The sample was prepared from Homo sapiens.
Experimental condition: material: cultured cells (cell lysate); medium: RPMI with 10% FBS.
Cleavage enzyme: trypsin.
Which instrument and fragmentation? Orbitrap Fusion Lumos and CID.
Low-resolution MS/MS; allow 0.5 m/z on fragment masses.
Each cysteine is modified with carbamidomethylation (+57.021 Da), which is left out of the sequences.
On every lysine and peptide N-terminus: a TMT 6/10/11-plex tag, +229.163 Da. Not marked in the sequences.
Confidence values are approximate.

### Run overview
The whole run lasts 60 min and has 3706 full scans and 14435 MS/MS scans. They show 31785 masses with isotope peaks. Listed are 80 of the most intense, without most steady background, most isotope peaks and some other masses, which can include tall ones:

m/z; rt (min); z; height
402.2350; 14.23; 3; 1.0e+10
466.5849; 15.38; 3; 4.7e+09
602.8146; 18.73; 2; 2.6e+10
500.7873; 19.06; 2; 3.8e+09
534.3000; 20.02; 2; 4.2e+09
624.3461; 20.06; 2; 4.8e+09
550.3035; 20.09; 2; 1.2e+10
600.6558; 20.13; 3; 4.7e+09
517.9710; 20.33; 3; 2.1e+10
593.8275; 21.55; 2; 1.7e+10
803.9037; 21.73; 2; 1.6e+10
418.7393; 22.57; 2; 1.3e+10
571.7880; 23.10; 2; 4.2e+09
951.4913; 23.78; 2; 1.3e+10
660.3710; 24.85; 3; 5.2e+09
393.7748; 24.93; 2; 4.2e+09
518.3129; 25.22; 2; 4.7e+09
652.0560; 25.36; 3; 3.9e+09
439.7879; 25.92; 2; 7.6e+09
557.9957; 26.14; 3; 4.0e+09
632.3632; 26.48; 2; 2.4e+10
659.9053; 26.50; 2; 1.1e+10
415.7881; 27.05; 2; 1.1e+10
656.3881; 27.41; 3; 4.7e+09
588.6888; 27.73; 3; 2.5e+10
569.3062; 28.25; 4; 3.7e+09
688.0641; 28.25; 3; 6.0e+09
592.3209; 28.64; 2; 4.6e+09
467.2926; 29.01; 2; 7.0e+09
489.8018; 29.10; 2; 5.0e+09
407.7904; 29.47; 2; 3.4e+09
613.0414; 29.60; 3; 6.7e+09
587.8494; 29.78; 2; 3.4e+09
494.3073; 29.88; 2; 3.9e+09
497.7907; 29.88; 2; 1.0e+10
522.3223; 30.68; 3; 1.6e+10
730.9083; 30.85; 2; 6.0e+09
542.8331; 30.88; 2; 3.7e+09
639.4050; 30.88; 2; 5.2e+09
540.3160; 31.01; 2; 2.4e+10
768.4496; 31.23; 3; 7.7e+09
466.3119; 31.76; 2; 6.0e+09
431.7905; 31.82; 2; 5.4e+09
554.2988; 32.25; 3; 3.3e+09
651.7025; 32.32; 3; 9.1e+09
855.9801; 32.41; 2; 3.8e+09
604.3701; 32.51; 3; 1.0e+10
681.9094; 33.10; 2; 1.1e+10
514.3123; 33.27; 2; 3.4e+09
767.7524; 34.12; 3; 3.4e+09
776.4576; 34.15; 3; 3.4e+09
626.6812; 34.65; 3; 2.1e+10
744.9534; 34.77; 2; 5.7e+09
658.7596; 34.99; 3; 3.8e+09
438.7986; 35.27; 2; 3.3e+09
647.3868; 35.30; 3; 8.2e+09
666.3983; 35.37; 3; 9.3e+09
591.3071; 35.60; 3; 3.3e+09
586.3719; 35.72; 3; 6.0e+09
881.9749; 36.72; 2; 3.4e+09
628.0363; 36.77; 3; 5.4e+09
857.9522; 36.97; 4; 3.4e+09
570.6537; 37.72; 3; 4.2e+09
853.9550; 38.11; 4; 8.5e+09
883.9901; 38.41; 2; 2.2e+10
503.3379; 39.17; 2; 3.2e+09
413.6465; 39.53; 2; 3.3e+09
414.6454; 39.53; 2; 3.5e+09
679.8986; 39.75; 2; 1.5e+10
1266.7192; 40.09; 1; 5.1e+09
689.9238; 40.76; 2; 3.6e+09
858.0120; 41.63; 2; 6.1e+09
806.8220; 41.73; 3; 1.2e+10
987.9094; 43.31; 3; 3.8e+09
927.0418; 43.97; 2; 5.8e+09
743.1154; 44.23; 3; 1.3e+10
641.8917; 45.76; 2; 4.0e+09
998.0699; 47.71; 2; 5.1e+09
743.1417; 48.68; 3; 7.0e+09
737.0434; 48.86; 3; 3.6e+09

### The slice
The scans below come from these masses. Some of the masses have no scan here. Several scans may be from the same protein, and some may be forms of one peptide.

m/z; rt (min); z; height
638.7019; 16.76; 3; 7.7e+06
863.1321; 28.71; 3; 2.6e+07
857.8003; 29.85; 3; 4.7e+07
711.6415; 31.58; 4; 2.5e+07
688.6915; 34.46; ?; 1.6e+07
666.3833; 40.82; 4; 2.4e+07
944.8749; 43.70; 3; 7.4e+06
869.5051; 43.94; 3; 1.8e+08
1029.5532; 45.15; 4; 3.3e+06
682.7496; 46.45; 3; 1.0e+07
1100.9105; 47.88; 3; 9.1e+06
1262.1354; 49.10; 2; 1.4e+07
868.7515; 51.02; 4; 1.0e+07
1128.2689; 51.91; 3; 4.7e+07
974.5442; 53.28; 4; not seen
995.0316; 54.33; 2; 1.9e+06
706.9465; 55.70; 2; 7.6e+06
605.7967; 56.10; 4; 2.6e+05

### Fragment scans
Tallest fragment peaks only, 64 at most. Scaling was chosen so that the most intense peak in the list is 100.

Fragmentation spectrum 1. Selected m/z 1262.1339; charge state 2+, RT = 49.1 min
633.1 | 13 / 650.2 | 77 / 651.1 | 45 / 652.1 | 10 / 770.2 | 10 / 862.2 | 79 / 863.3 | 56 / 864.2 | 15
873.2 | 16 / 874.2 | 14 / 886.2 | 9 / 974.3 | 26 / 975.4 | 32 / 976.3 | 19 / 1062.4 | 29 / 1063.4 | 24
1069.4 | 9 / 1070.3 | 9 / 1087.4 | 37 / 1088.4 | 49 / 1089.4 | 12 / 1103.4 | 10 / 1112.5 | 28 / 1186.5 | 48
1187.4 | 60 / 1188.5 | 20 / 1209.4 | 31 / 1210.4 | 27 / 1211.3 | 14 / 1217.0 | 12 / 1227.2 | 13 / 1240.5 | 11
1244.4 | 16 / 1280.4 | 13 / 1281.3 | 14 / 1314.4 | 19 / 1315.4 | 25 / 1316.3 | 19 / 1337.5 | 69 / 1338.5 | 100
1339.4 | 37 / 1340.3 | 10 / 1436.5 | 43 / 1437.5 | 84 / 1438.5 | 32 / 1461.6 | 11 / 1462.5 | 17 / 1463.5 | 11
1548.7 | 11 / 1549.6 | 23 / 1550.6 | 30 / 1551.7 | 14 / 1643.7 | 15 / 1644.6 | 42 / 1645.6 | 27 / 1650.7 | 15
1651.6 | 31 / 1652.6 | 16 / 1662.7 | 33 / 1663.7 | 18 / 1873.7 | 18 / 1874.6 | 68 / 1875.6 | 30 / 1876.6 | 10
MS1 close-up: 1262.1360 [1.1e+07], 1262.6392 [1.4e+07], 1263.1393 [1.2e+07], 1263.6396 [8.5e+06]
Labelled peaks:
- 633.1: y5-NH3
- 650.2: y5
- 862.2: y7
- 863.3: y7 iso1
- 873.2: b5
- 974.3: b6
- 975.4: y8
- 976.3: y8 iso1
- 1062.4: y9
- 1063.4: y9 iso1
- 1069.4: b7-H2O
- 1087.4: b7
- 1186.5: b8
- 1209.4: y10
- 1210.4: y10 iso1
- 1280.4: y11
- 1314.4: b10
- 1337.5: y12
- 1436.5: y13
- 1461.6: b11
- 1548.7: b12
- 1549.6: y14
- 1643.7: b13-H2O
- 1650.7: y15
- 1873.7: b15
Peptide: APWCETIVGAFSLPDQYSPR 99%

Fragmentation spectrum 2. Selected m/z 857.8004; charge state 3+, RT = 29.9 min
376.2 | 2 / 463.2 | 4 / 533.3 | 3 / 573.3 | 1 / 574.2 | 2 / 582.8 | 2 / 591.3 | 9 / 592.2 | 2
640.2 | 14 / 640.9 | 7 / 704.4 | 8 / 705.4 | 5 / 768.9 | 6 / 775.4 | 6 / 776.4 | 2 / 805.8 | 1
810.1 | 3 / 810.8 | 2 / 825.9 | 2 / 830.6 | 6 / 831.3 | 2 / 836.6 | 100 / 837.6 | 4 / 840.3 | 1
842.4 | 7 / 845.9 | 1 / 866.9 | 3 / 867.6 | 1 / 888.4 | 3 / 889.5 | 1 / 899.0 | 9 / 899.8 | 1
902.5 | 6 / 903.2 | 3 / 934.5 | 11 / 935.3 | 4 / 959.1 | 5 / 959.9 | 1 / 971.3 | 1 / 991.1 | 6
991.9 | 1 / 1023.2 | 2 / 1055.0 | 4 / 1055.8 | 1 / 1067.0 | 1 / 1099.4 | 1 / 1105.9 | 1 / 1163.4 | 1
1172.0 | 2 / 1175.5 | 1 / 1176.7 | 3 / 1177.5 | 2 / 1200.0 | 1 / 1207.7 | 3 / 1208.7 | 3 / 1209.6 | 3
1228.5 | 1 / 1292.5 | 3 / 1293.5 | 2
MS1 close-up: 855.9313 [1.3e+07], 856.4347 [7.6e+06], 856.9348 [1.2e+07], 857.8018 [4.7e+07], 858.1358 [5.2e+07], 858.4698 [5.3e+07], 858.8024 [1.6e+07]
Labelled peaks:
- 463.2: y2
- 533.3: b5++
- 591.3: y3
- 592.2: y3 iso1
- 640.2: b7++
- 704.4: y4
- 705.4: y4 iso1
- 768.9: b9++
- 775.4: y5
- 776.4: y5 iso1
- 842.4: b10++
- 888.4: y6
- 889.5: y6 iso1
- 899.0: b11++
- 934.5: b12++
- 991.1: b13++
- 1055.0: b14++
- 1292.5: y9
- 1293.5: y9 iso1
Peptide: MSMKEVDEQM(ox)LAIQSK 99%

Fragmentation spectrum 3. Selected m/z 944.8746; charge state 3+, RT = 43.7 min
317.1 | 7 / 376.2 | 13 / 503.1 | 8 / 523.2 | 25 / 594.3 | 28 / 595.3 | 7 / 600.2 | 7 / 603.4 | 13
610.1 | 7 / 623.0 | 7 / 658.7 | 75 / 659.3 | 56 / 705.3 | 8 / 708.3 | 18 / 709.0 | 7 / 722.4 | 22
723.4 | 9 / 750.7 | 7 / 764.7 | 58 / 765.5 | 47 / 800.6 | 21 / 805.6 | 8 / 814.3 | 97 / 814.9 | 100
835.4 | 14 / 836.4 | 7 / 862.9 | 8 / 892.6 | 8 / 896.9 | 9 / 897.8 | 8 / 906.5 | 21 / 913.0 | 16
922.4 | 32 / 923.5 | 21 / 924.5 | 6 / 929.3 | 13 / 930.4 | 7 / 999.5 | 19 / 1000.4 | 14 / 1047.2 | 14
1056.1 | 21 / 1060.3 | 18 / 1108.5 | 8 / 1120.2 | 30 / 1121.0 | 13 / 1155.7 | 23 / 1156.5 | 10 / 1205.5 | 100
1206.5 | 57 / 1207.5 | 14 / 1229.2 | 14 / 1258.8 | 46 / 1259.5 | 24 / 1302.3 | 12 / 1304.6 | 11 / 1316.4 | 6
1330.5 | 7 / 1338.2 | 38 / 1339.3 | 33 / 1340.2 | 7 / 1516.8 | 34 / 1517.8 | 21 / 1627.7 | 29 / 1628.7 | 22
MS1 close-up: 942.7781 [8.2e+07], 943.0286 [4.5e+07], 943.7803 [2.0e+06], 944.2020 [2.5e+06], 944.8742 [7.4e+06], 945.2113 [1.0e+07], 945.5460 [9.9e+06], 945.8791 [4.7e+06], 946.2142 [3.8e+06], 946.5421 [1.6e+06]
Labelled peaks:
- 317.1: b1
- 376.2: y1
- 503.1: b7++
- 523.2: y2
- 594.3: y3
- 595.3: y3 iso1
- 603.4: y9++
- 658.7: b10++
- 705.3: y4-NH3
- 708.3: b11++
- 722.4: y4
- 723.4: y4 iso1
- 764.7: b12++
- 814.9: b13++
- 835.4: y5
- 836.4: y5 iso1
- 862.9: b14++
- 906.5: b15++
- 922.4: y6
- 923.5: y6 iso1
- 999.5: b17++
- 1047.2: b18-H2O++
- 1056.1: b18++
- 1108.5: y8
- 1120.2: b19++
- 1155.7: b20++
- 1205.5: y9
- 1206.5: y9 iso1
- 1229.2: b21++
- 1258.8: y21++
- 1304.6: y10
- 1316.4: b10
- 1516.8: y12
- 1517.8: y12 iso1
- 1627.7: b13
- 1628.7: b13 iso1
Peptide: SPSSFNRPVDVLVPSVSLQAFK 99%

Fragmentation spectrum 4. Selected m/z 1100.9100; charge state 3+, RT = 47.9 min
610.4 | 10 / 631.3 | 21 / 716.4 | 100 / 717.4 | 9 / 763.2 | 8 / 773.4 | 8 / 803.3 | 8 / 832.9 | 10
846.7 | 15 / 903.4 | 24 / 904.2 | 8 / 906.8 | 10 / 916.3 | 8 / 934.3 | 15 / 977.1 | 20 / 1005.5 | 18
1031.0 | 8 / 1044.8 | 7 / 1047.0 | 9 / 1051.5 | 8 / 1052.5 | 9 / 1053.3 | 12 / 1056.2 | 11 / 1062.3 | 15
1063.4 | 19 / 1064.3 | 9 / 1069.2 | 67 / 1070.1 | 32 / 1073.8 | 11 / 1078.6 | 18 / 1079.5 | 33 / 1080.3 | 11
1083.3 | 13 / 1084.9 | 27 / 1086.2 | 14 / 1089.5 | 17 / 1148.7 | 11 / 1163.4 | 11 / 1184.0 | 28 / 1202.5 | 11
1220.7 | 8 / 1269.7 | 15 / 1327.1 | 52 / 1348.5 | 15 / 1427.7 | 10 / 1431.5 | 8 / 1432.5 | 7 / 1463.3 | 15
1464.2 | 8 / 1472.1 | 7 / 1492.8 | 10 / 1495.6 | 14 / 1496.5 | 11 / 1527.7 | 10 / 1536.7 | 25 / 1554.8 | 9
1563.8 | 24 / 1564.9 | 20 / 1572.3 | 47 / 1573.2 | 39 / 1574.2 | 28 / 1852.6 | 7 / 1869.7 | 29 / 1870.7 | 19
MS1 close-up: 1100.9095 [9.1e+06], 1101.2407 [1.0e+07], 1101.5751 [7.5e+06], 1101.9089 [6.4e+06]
Labelled peaks:
- 610.4: b9++
- 631.3: y3-H2O
- 716.4: b11++
- 763.2: y4
- 773.4: b12++
- 803.3: b6
- 846.7: b13++
- 903.4: b14++
- 934.3: y6
- 977.1: b15++
- 1005.5: y7 or b16++
- 1062.3: y8
- 1063.4: b8
- 1064.3: b8 iso1
- 1069.2: b17++
- 1148.7: b19++
- 1163.4: y9
- 1184.0: b20++ or y19-H2O++
- 1202.5: b9-NH3
- 1269.7: b22++
- 1327.1: b23++
- 1348.5: y11
- 1427.7: b24++
- 1431.5: b11
- 1432.5: b11 iso1
- 1463.3: b25++
- 1492.8: y25++
- 1495.6: y12
- 1496.5: y12 iso1
- 1527.7: b12-H2O
- 1869.7: y15
- 1870.7: y15 iso1
Peptide: SGPFGQLFRPDNFIFGQTGAGNNW(ox)AK 90%

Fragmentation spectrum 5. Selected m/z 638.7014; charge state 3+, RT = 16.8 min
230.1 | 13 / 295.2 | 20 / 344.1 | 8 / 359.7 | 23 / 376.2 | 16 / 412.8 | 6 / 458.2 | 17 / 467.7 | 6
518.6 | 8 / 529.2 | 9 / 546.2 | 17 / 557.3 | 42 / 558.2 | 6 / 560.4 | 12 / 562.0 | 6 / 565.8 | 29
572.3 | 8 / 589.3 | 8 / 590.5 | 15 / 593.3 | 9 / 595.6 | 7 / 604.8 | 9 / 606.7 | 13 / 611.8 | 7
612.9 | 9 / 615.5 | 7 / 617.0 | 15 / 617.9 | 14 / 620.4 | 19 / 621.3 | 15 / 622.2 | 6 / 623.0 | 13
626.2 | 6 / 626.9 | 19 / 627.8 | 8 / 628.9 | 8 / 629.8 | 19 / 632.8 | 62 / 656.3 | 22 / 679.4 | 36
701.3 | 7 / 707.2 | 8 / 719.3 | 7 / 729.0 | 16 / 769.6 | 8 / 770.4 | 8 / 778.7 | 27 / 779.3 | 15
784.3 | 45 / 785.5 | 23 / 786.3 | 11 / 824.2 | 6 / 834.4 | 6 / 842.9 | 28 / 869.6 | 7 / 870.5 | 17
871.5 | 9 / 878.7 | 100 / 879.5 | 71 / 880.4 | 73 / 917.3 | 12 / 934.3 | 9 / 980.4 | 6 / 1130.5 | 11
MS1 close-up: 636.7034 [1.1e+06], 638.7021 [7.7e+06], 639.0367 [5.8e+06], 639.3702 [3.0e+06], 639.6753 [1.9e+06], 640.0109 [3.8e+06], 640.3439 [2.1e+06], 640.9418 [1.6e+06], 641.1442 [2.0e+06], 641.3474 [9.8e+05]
Labelled peaks:
- 295.2: y3++
- 344.1: b1
- 359.7: y4++
- 376.2: y1
- 458.2: b2
- 467.7: y6++
- 529.2: a3
- 557.3: b3
- 558.2: b3 iso1
- 565.8: y8++
- 572.3: y3-NH3
- 589.3: y3
- 629.8: y9++
- 632.8: parent-H2O+++
- 656.3: b4
- 679.4: y10++
- 701.3: y4-NH3
- 729.0: y11++
- 770.4: b12++
- 784.3: b5
- 934.3: y6
- 980.4: b7
- 1130.5: y8
Peptide: NNVVQPVSEEGRK 99%

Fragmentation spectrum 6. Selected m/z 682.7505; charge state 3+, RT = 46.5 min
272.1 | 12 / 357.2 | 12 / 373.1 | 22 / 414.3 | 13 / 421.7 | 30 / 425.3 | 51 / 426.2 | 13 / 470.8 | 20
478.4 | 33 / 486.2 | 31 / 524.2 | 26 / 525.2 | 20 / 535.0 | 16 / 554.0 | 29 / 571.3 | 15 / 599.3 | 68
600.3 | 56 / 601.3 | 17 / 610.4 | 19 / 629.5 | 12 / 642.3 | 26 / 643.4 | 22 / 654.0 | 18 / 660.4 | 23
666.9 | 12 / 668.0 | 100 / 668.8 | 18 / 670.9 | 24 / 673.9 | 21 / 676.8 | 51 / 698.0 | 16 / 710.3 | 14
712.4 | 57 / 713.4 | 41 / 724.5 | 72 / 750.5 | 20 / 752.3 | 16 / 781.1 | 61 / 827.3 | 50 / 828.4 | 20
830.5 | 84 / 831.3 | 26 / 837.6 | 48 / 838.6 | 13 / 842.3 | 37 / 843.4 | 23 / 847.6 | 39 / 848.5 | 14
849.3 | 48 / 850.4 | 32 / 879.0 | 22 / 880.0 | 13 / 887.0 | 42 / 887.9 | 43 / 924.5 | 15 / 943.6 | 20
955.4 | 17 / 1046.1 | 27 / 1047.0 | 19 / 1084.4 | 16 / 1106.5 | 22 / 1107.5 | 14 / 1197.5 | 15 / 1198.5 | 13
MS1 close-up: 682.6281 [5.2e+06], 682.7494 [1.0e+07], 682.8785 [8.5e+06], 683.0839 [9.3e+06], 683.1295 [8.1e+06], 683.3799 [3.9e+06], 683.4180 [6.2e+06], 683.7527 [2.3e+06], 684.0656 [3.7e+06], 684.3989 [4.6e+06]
Labelled peaks:
- 272.1: y2
- 373.1: y3
- 425.3: y7++
- 486.2: y4
- 554.0: y10++
- 571.3: b3
- 599.3: y5
- 610.4: y11++
- 642.3: b4
- 668.0: b11++
- 676.8: parent-H2O+++
- 712.4: y6
- 724.5: b12++
- 781.1: b13++
- 827.3: b6
- 828.4: b6 iso1
- 837.6: b14++
- 849.3: y7
- 850.4: y7 iso1
- 879.0: b15-H2O++
- 887.9: b15++
- 1084.4: b9
- 1106.5: y10
- 1107.5: y10 iso1
- 1197.5: b10
- 1198.5: b10 iso1
Peptide: LEVAGQLGSLHLLLTPR 99%

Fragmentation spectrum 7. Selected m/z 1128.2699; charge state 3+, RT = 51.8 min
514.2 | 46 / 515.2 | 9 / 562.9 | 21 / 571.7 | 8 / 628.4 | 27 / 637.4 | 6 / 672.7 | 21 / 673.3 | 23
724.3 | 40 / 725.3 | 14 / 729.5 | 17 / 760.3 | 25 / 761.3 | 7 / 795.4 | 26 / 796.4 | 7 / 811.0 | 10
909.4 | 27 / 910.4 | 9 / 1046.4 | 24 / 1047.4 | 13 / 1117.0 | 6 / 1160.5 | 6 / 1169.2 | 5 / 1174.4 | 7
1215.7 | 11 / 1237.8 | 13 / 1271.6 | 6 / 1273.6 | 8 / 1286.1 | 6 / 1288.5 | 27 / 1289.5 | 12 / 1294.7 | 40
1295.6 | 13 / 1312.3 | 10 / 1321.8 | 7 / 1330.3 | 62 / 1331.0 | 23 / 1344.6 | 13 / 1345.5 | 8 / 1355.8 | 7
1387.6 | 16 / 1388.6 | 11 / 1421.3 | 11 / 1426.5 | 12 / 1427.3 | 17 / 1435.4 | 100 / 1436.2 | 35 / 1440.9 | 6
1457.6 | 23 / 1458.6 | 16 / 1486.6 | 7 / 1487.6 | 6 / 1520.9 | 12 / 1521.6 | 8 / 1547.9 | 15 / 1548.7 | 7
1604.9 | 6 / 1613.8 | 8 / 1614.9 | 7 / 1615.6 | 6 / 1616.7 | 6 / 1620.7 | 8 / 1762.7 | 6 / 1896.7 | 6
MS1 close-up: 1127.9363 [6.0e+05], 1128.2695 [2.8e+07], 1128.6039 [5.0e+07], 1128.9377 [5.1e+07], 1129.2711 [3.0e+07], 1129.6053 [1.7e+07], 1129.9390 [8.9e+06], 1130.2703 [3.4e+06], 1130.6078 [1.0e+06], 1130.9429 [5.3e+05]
Labelled peaks:
- 514.2: y5
- 515.2: y5 iso1
- 673.3: b4
- 724.3: y7
- 725.3: y7 iso1
- 729.5: b12++
- 760.3: b5
- 761.3: b5 iso1
- 795.4: y8
- 796.4: y8 iso1
- 811.0: b13++
- 909.4: y9
- 910.4: y9 iso1
- 1046.4: y10
- 1047.4: y10 iso1
- 1160.5: b9
- 1169.2: b19++
- 1174.4: y11
- 1237.8: b20++
- 1271.6: y12-NH3
- 1273.6: b10
- 1288.5: y12
- 1289.5: y12 iso1
- 1294.7: b21++
- 1312.3: y24++
- 1330.3: b22++
- 1344.6: b11
- 1345.5: b11 iso1
- 1355.8: y25++
- 1387.6: y13
- 1388.6: y13 iso1
- 1435.4: b24++
- 1440.9: y27++
- 1457.6: b12
- 1458.6: b12 iso1
- 1486.6: y14
- 1487.6: y14 iso1
- 1520.9: y28++
- 1547.9: b26++
- 1604.9: b28++
- 1615.6: y15
- 1616.7: y15 iso1
- 1620.7: b13
- 1762.7: y16
Peptide: ICGLSPTTTLAIYFEVVNQHNAPIPQGGR 99%

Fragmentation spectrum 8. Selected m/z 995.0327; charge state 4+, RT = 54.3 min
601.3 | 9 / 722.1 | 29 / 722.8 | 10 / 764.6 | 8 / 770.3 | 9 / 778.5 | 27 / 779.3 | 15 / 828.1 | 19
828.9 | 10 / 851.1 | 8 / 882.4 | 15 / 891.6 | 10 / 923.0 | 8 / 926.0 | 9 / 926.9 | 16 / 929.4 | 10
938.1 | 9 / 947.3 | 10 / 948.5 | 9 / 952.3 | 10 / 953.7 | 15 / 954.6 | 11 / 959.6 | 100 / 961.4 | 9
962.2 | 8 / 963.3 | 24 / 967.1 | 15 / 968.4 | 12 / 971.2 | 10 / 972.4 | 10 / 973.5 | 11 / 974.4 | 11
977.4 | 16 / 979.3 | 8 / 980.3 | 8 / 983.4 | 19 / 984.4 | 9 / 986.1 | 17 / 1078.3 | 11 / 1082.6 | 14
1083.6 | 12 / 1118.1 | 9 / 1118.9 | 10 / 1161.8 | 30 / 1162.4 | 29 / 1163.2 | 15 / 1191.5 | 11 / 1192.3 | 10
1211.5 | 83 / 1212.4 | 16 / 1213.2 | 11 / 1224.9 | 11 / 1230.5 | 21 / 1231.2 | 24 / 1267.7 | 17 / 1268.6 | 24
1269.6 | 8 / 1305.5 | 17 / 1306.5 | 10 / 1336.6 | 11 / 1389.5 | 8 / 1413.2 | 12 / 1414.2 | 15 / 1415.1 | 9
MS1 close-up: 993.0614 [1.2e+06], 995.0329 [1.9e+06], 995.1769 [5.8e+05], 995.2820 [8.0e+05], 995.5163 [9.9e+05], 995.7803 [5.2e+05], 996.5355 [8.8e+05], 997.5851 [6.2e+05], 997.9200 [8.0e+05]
Labelled peaks:
- 722.1: b11++ or y20+++
- 778.5: b12++
- 828.1: b13++
- 923.0: y17++
- 963.3: b7
- 983.4: y9
- 984.4: y9 iso1
- 1078.3: b8
- 1082.6: y20++
- 1118.1: y21++
- 1161.8: y22++
- 1191.5: b9
- 1192.3: b9 iso1
- 1211.5: y23++
- 1267.7: y24++
- 1305.5: b10
- 1306.5: b10 iso1
- 1336.6: y25++ or b24-H2O++
Peptide: LTTPTYGDLNHLVSATMSGVTTSLRFPGQLNADLR with an M+1 precursor 90%

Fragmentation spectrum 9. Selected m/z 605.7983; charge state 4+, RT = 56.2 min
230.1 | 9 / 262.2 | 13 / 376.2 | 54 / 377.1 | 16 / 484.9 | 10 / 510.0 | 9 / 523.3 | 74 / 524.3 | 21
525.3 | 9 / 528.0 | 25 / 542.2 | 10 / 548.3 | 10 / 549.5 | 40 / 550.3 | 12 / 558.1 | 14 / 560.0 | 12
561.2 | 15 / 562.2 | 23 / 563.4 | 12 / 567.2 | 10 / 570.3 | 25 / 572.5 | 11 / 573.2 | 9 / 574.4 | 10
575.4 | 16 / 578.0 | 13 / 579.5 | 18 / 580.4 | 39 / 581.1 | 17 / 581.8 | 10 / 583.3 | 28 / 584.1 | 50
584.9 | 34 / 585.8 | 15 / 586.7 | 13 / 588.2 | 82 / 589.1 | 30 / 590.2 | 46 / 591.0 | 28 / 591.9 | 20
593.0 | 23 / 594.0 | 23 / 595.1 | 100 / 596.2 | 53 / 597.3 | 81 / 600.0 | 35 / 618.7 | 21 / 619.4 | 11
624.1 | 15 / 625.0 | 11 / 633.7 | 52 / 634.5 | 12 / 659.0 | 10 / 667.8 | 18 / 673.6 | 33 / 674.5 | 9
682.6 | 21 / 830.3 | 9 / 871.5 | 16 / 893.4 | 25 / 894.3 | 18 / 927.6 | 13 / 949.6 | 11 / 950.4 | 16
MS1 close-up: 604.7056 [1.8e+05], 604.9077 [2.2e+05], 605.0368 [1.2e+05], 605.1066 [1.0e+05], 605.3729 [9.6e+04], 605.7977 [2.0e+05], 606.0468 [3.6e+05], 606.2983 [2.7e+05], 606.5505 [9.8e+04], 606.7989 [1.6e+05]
Labelled peaks: -
Peptide: unidentified

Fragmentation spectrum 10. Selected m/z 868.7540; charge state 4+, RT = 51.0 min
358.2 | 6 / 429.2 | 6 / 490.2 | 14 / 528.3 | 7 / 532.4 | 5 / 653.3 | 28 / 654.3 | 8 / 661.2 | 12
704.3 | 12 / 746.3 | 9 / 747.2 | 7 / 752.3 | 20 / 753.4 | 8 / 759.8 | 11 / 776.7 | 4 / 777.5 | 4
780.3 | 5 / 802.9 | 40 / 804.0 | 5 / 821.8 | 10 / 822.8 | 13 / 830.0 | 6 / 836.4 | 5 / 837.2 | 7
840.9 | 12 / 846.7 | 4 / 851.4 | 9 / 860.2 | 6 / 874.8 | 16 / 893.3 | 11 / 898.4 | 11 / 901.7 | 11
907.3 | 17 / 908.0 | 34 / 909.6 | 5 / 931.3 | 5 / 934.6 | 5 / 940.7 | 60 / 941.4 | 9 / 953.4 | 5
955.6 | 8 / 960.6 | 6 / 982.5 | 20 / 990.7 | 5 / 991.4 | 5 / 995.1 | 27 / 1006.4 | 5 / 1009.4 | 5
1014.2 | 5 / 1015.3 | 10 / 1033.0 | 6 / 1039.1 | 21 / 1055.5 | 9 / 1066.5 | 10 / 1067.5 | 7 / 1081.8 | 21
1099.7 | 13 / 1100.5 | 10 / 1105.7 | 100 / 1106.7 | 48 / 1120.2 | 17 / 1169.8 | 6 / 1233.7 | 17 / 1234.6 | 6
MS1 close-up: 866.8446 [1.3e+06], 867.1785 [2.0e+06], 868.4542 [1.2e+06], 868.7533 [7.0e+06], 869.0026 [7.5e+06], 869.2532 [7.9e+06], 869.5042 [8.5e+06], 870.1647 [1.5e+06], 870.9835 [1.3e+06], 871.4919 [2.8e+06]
Labelled peaks:
- 429.2: b2
- 490.2: y3
- 528.3: b3
- 653.3: y4
- 654.3: y4 iso1
- 661.2: y13+++
- 704.3: y14+++
- 746.3: b5 or b12++
- 752.3: y5
- 753.4: y5 iso1
- 759.8: b15+++
- 802.9: b16+++
- 821.8: b17+++
- 822.8: y18+++
- 840.9: b18+++
- 851.4: y6
- 874.8: b19+++
- 893.3: b6
- 908.0: b20+++
- 940.7: b21+++
- 955.6: y12++
- 960.6: b14++
- 995.1: b22+++
- 1006.4: b7
- 1015.3: y23+++
- 1039.1: y24+++
- 1055.5: y14++
- 1066.5: y9
- 1067.5: y9 iso1
- 1120.2: y15++
- 1169.8: y16++
- 1233.7: y18++ or b10
Peptide: QAVSMFLGAVEEAKKEGGTVVYGGK 99%

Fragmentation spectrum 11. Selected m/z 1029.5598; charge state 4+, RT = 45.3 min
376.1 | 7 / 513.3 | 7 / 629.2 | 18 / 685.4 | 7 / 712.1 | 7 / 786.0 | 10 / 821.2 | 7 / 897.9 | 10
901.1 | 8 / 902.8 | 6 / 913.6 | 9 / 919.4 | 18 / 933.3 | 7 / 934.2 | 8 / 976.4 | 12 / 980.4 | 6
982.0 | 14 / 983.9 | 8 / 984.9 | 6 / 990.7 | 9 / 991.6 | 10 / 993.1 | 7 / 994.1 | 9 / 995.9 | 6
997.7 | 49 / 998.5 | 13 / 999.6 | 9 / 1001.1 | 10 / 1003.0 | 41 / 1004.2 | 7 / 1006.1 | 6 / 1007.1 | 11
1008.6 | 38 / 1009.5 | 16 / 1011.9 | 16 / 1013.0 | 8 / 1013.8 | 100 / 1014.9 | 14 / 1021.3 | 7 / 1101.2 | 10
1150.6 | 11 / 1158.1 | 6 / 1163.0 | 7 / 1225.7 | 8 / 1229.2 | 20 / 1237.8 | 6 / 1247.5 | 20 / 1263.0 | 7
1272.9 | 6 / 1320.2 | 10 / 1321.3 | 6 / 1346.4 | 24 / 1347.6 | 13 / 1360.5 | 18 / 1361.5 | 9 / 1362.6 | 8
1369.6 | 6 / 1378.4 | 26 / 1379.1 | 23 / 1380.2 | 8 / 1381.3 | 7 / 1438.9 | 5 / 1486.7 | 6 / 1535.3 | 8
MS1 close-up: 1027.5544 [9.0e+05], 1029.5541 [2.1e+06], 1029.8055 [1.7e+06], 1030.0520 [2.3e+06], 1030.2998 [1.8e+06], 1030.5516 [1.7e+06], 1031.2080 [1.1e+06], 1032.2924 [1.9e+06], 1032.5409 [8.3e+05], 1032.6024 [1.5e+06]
Labelled peaks:
- 376.1: y1
- 513.3: y2
- 629.2: b3
- 685.4: y4
- 919.4: y20+++
- 933.3: y6
- 1150.6: y15++
- 1247.5: b9
- 1360.5: b10
- 1361.5: b10 iso1
- 1378.4: y20++
- 1535.3: b23++
Peptide: VNWPGTEFSLPTTGVLYKEDNYVIM(ox)TTAHK 90%

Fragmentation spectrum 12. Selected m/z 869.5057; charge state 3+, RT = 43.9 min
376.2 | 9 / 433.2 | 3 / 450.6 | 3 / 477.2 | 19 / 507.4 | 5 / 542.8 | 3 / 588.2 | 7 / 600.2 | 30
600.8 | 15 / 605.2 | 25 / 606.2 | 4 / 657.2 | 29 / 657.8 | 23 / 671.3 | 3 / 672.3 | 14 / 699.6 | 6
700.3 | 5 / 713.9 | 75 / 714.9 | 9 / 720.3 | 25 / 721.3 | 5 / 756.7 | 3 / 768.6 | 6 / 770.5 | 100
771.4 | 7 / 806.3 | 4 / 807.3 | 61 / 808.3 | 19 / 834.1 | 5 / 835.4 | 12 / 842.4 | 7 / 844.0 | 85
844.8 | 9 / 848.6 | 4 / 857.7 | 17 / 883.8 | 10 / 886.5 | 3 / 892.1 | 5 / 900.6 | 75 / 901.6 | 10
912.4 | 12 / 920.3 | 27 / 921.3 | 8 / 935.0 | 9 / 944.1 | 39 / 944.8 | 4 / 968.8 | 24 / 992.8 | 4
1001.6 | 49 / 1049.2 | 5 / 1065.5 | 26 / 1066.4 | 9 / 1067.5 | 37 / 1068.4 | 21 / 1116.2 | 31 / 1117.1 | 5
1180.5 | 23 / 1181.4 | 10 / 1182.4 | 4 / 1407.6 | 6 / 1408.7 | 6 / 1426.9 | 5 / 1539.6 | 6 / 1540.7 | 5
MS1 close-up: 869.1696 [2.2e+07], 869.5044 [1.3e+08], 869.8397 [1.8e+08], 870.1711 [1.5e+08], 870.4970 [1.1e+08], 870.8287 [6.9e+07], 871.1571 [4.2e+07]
Labelled peaks:
- 376.2: y1
- 450.6: b6++
- 477.2: y2
- 507.4: b7++
- 542.8: b8++
- 588.2: y3-NH3
- 600.2: b9++
- 605.2: y3
- 606.2: y3 iso1
- 657.2: b10++
- 713.9: b11++
- 720.3: y4
- 721.3: y4 iso1
- 770.5: b12++
- 807.3: y5
- 808.3: y5 iso1
- 835.4: b13-NH3++ or b13-H2O++
- 844.0: b13++
- 900.6: b14++
- 920.3: y6
- 921.3: y6 iso1
- 935.0: b15-H2O++
- 944.1: b15++
- 1001.6: b16++
- 1065.5: b17++
- 1067.5: y7
- 1068.4: y7 iso1
- 1116.2: b18++
- 1180.5: y8
- 1181.4: y8 iso1
- 1407.6: y10
- 1408.7: b11-H2O
- 1539.6: b12
- 1540.7: b12 iso1
Peptide: RQATTIIADNIIFLSDQTK 99%

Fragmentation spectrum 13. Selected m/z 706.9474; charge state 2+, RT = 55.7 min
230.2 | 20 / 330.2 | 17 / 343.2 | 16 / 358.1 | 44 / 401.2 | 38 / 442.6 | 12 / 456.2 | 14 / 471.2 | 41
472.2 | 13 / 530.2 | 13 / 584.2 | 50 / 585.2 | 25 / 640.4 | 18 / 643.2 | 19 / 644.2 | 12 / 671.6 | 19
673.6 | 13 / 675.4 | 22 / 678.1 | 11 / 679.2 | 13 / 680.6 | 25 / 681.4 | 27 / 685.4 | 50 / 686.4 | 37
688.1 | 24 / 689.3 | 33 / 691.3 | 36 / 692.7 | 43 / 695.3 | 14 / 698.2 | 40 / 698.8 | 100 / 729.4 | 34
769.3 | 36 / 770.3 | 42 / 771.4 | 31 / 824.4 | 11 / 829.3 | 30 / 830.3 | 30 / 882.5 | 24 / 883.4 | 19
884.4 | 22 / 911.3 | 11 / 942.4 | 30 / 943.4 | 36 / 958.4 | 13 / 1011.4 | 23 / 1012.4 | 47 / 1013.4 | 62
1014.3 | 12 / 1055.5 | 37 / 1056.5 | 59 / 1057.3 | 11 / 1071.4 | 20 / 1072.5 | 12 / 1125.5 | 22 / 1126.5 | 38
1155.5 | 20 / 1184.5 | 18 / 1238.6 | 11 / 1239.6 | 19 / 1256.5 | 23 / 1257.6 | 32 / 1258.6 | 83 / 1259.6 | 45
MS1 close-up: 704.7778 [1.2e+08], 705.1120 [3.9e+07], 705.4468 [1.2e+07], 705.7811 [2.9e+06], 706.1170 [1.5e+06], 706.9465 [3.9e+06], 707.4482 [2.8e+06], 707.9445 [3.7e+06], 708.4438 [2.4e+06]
Labelled peaks:
- 330.2: a1
- 358.1: b1
- 401.2: y3
- 471.2: b2
- 472.2: b2 iso1
- 530.2: y4
- 584.2: b3
- 585.2: b3 iso1
- 643.2: y5
- 698.2: parent-H2O++
- 698.8: parent-NH3++
- 770.3: b4
- 829.3: y6
- 883.4: b5
- 942.4: y7
- 1012.4: b6
- 1055.5: y8
- 1125.5: b7
- 1238.6: b8
Peptide: QLLWLELLR 99%

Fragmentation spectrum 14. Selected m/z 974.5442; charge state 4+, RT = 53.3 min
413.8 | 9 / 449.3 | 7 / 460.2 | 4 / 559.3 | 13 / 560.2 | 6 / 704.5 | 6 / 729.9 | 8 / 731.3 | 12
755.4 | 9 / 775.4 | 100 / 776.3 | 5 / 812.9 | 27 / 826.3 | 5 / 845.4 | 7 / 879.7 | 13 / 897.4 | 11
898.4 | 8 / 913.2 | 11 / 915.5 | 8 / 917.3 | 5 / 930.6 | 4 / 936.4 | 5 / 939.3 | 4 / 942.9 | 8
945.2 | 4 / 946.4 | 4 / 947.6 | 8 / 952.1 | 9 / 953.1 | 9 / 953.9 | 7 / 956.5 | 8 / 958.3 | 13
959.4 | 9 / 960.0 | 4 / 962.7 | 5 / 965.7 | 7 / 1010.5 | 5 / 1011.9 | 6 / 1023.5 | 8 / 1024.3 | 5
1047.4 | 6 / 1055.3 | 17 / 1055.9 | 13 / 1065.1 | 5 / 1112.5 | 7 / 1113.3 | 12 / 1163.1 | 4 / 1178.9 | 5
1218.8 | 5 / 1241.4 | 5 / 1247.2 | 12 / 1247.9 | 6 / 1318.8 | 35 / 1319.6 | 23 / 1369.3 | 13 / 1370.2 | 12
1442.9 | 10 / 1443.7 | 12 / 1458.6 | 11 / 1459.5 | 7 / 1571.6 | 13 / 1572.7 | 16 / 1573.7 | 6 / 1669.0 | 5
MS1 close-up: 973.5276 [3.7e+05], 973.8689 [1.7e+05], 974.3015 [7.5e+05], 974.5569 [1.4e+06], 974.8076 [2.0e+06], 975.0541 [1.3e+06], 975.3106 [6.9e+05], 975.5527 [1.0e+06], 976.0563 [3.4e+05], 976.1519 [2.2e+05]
Labelled peaks:
- 413.8: b6++
- 460.2: b2
- 559.3: b3
- 560.2: b3 iso1
- 729.9: y12++
- 731.3: y6
- 755.4: b5
- 775.4: b17+++
- 812.9: b18+++
- 826.3: b6
- 879.7: y20+++
- 897.4: b7
- 898.4: b7 iso1
- 915.5: b21+++
- 1010.5: b8
- 1023.5: y8
- 1055.3: b24+++
- 1055.9: b15++
- 1218.8: b18++
- 1318.8: y20++
- 1369.3: y21++
- 1442.9: y22++
- 1458.6: y12
- 1459.5: y12 iso1
- 1571.6: y13
Peptide: MVVPVAALFTPLKERPDLPPIQYEPVLCSR with an M+1 precursor 90%

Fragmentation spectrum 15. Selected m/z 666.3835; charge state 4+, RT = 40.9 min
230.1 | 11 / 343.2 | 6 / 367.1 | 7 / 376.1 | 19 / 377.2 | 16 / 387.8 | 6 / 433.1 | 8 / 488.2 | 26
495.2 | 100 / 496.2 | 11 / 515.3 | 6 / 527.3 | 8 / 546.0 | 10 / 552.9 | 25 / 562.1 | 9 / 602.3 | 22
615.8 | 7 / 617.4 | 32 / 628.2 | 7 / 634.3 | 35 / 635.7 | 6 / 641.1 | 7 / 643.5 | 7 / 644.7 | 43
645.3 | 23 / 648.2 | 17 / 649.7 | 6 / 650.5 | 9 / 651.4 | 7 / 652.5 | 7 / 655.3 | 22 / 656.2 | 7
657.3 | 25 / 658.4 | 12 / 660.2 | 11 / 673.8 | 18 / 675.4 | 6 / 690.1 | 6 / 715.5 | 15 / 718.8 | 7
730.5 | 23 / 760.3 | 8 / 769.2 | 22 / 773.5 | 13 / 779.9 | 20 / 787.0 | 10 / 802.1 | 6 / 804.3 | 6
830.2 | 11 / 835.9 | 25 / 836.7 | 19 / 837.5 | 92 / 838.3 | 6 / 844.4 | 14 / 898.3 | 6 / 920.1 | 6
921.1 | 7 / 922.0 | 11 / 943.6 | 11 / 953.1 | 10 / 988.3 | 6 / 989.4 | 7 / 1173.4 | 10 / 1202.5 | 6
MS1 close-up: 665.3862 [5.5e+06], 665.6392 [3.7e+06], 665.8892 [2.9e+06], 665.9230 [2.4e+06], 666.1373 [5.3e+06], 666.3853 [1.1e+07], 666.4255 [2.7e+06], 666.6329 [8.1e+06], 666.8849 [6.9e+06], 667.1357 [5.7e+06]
Labelled peaks:
- 376.1: y1
- 488.2: y6++
- 495.2: b6++
- 515.3: y2-NH3
- 546.0: b7++
- 552.9: y7++ or y12-H2O+++
- 602.3: b8++
- 617.4: y8++
- 645.3: y3
- 673.8: y9++
- 715.5: b10++
- 730.5: y10++
- 773.5: y17+++
- 779.9: b11++
- 787.0: y11++
- 837.5: y12++
- 844.4: b12++
- 943.6: y14++
- 953.1: b14++
- 989.4: b6
Peptide: DRYLPDTLLLEECGLLRK 99%

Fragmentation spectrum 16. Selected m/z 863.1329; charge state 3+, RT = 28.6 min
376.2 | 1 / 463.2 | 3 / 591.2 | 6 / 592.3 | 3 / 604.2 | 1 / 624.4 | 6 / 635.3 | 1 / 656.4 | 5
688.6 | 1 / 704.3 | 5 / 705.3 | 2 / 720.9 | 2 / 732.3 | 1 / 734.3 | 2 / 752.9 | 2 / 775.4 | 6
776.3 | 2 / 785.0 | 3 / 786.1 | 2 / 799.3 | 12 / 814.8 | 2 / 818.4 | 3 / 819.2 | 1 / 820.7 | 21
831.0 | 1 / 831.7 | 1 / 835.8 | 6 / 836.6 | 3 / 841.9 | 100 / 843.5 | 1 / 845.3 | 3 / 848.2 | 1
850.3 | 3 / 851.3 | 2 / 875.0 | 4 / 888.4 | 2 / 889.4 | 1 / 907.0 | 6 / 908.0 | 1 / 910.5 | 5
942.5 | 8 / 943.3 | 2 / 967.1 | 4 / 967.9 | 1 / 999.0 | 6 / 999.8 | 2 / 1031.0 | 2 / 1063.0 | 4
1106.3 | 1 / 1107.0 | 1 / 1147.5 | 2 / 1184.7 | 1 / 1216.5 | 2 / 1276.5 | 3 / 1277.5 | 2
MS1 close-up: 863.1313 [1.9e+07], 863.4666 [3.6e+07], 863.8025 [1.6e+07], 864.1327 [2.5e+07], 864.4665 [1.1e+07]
Compared with scan 2, this peptide measures about 16.00 Da heavier. The peaks in common include that scan's y2, y3, y4, y5 and y6. Shifted by that mass, divided by the ion's charge: that scan's b10++ to 850.3, b11++ to 907.0, b12++ to 942.5, b13++ to 999.0.
Labelled peaks:
- 463.2: y2
- 591.2: y3
- 592.3: y3 iso1
- 656.4: b7++
- 704.3: y4
- 705.3: y4 iso1
- 775.4: y5
- 776.3: y5 iso1
- 785.0: b9++
- 850.3: b10++
- 888.4: y6
- 889.4: y6 iso1
- 907.0: b11++
- 942.5: b12++
- 999.0: b13++
- 1147.5: y8
- 1276.5: y9
- 1277.5: y9 iso1
Peptide: M(ox)SM(ox)KEVDEQMLAIQSK 98%

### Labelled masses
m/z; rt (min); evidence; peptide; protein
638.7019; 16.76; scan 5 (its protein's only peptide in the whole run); NNVVQPVSEEGRK; HSF2 (rests on one peptide)
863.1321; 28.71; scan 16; M(ox)SM(ox)KEVDEQMLAIQSK; TUBB6 (or a close relative)
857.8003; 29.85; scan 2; MSMKEVDEQM(ox)LAIQSK; TUBB6 (or a close relative)
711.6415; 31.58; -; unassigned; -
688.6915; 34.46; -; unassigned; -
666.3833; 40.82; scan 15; DRYLPDTLLLEECGLLRK; COMT
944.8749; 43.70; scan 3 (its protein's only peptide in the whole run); SPSSFNRPVDVLVPSVSLQAFK; CPA4 (rests on one peptide)
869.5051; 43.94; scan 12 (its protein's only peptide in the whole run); RQATTIIADNIIFLSDQTK; SSBP1 (rests on one peptide)
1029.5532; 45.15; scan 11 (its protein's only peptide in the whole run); VNWPGTEFSLPTTGVLYKEDNYVIM(ox)TTAHK; ERLEC1 (rests on one peptide)
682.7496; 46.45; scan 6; LEVAGQLGSLHLLLTPR; ATG2A
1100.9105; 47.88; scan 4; SGPFGQLFRPDNFIFGQTGAGNNW(ox)AK; TUBB6
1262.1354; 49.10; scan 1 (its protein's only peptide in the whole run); APWCETIVGAFSLPDQYSPR; SULT2B1 (rests on one peptide)
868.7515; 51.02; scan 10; QAVSMFLGAVEEAKKEGGTVVYGGK; ALDH7A1
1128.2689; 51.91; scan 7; ICGLSPTTTLAIYFEVVNQHNAPIPQGGR; SEC23A
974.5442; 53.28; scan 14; MVVPVAALFTPLKERPDLPPIQYEPVLCSR with an M+1 precursor; SEC23A
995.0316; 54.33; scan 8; LTTPTYGDLNHLVSATMSGVTTSLRFPGQLNADLR with an M+1 precursor; TUBB6
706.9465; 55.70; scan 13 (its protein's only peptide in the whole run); QLLWLELLR; PRODH (rests on one peptide)
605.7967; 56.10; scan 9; unassigned; -

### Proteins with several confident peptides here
- Scans 2, 4, 8 and 16: 3 peptides of Tubulin beta-6 chain (TUBB6, Q9BUF5). These scans cover residues 78-103, 217-251 and 321-336 of its 446 residues. 1 of the peptides could also come from a close relative.
- Scans 7 and 14: 2 peptides of Protein transport protein Sec23A (SEC23A, Q15436). These scans cover residues 34-63 and 448-476 of its 765 residues.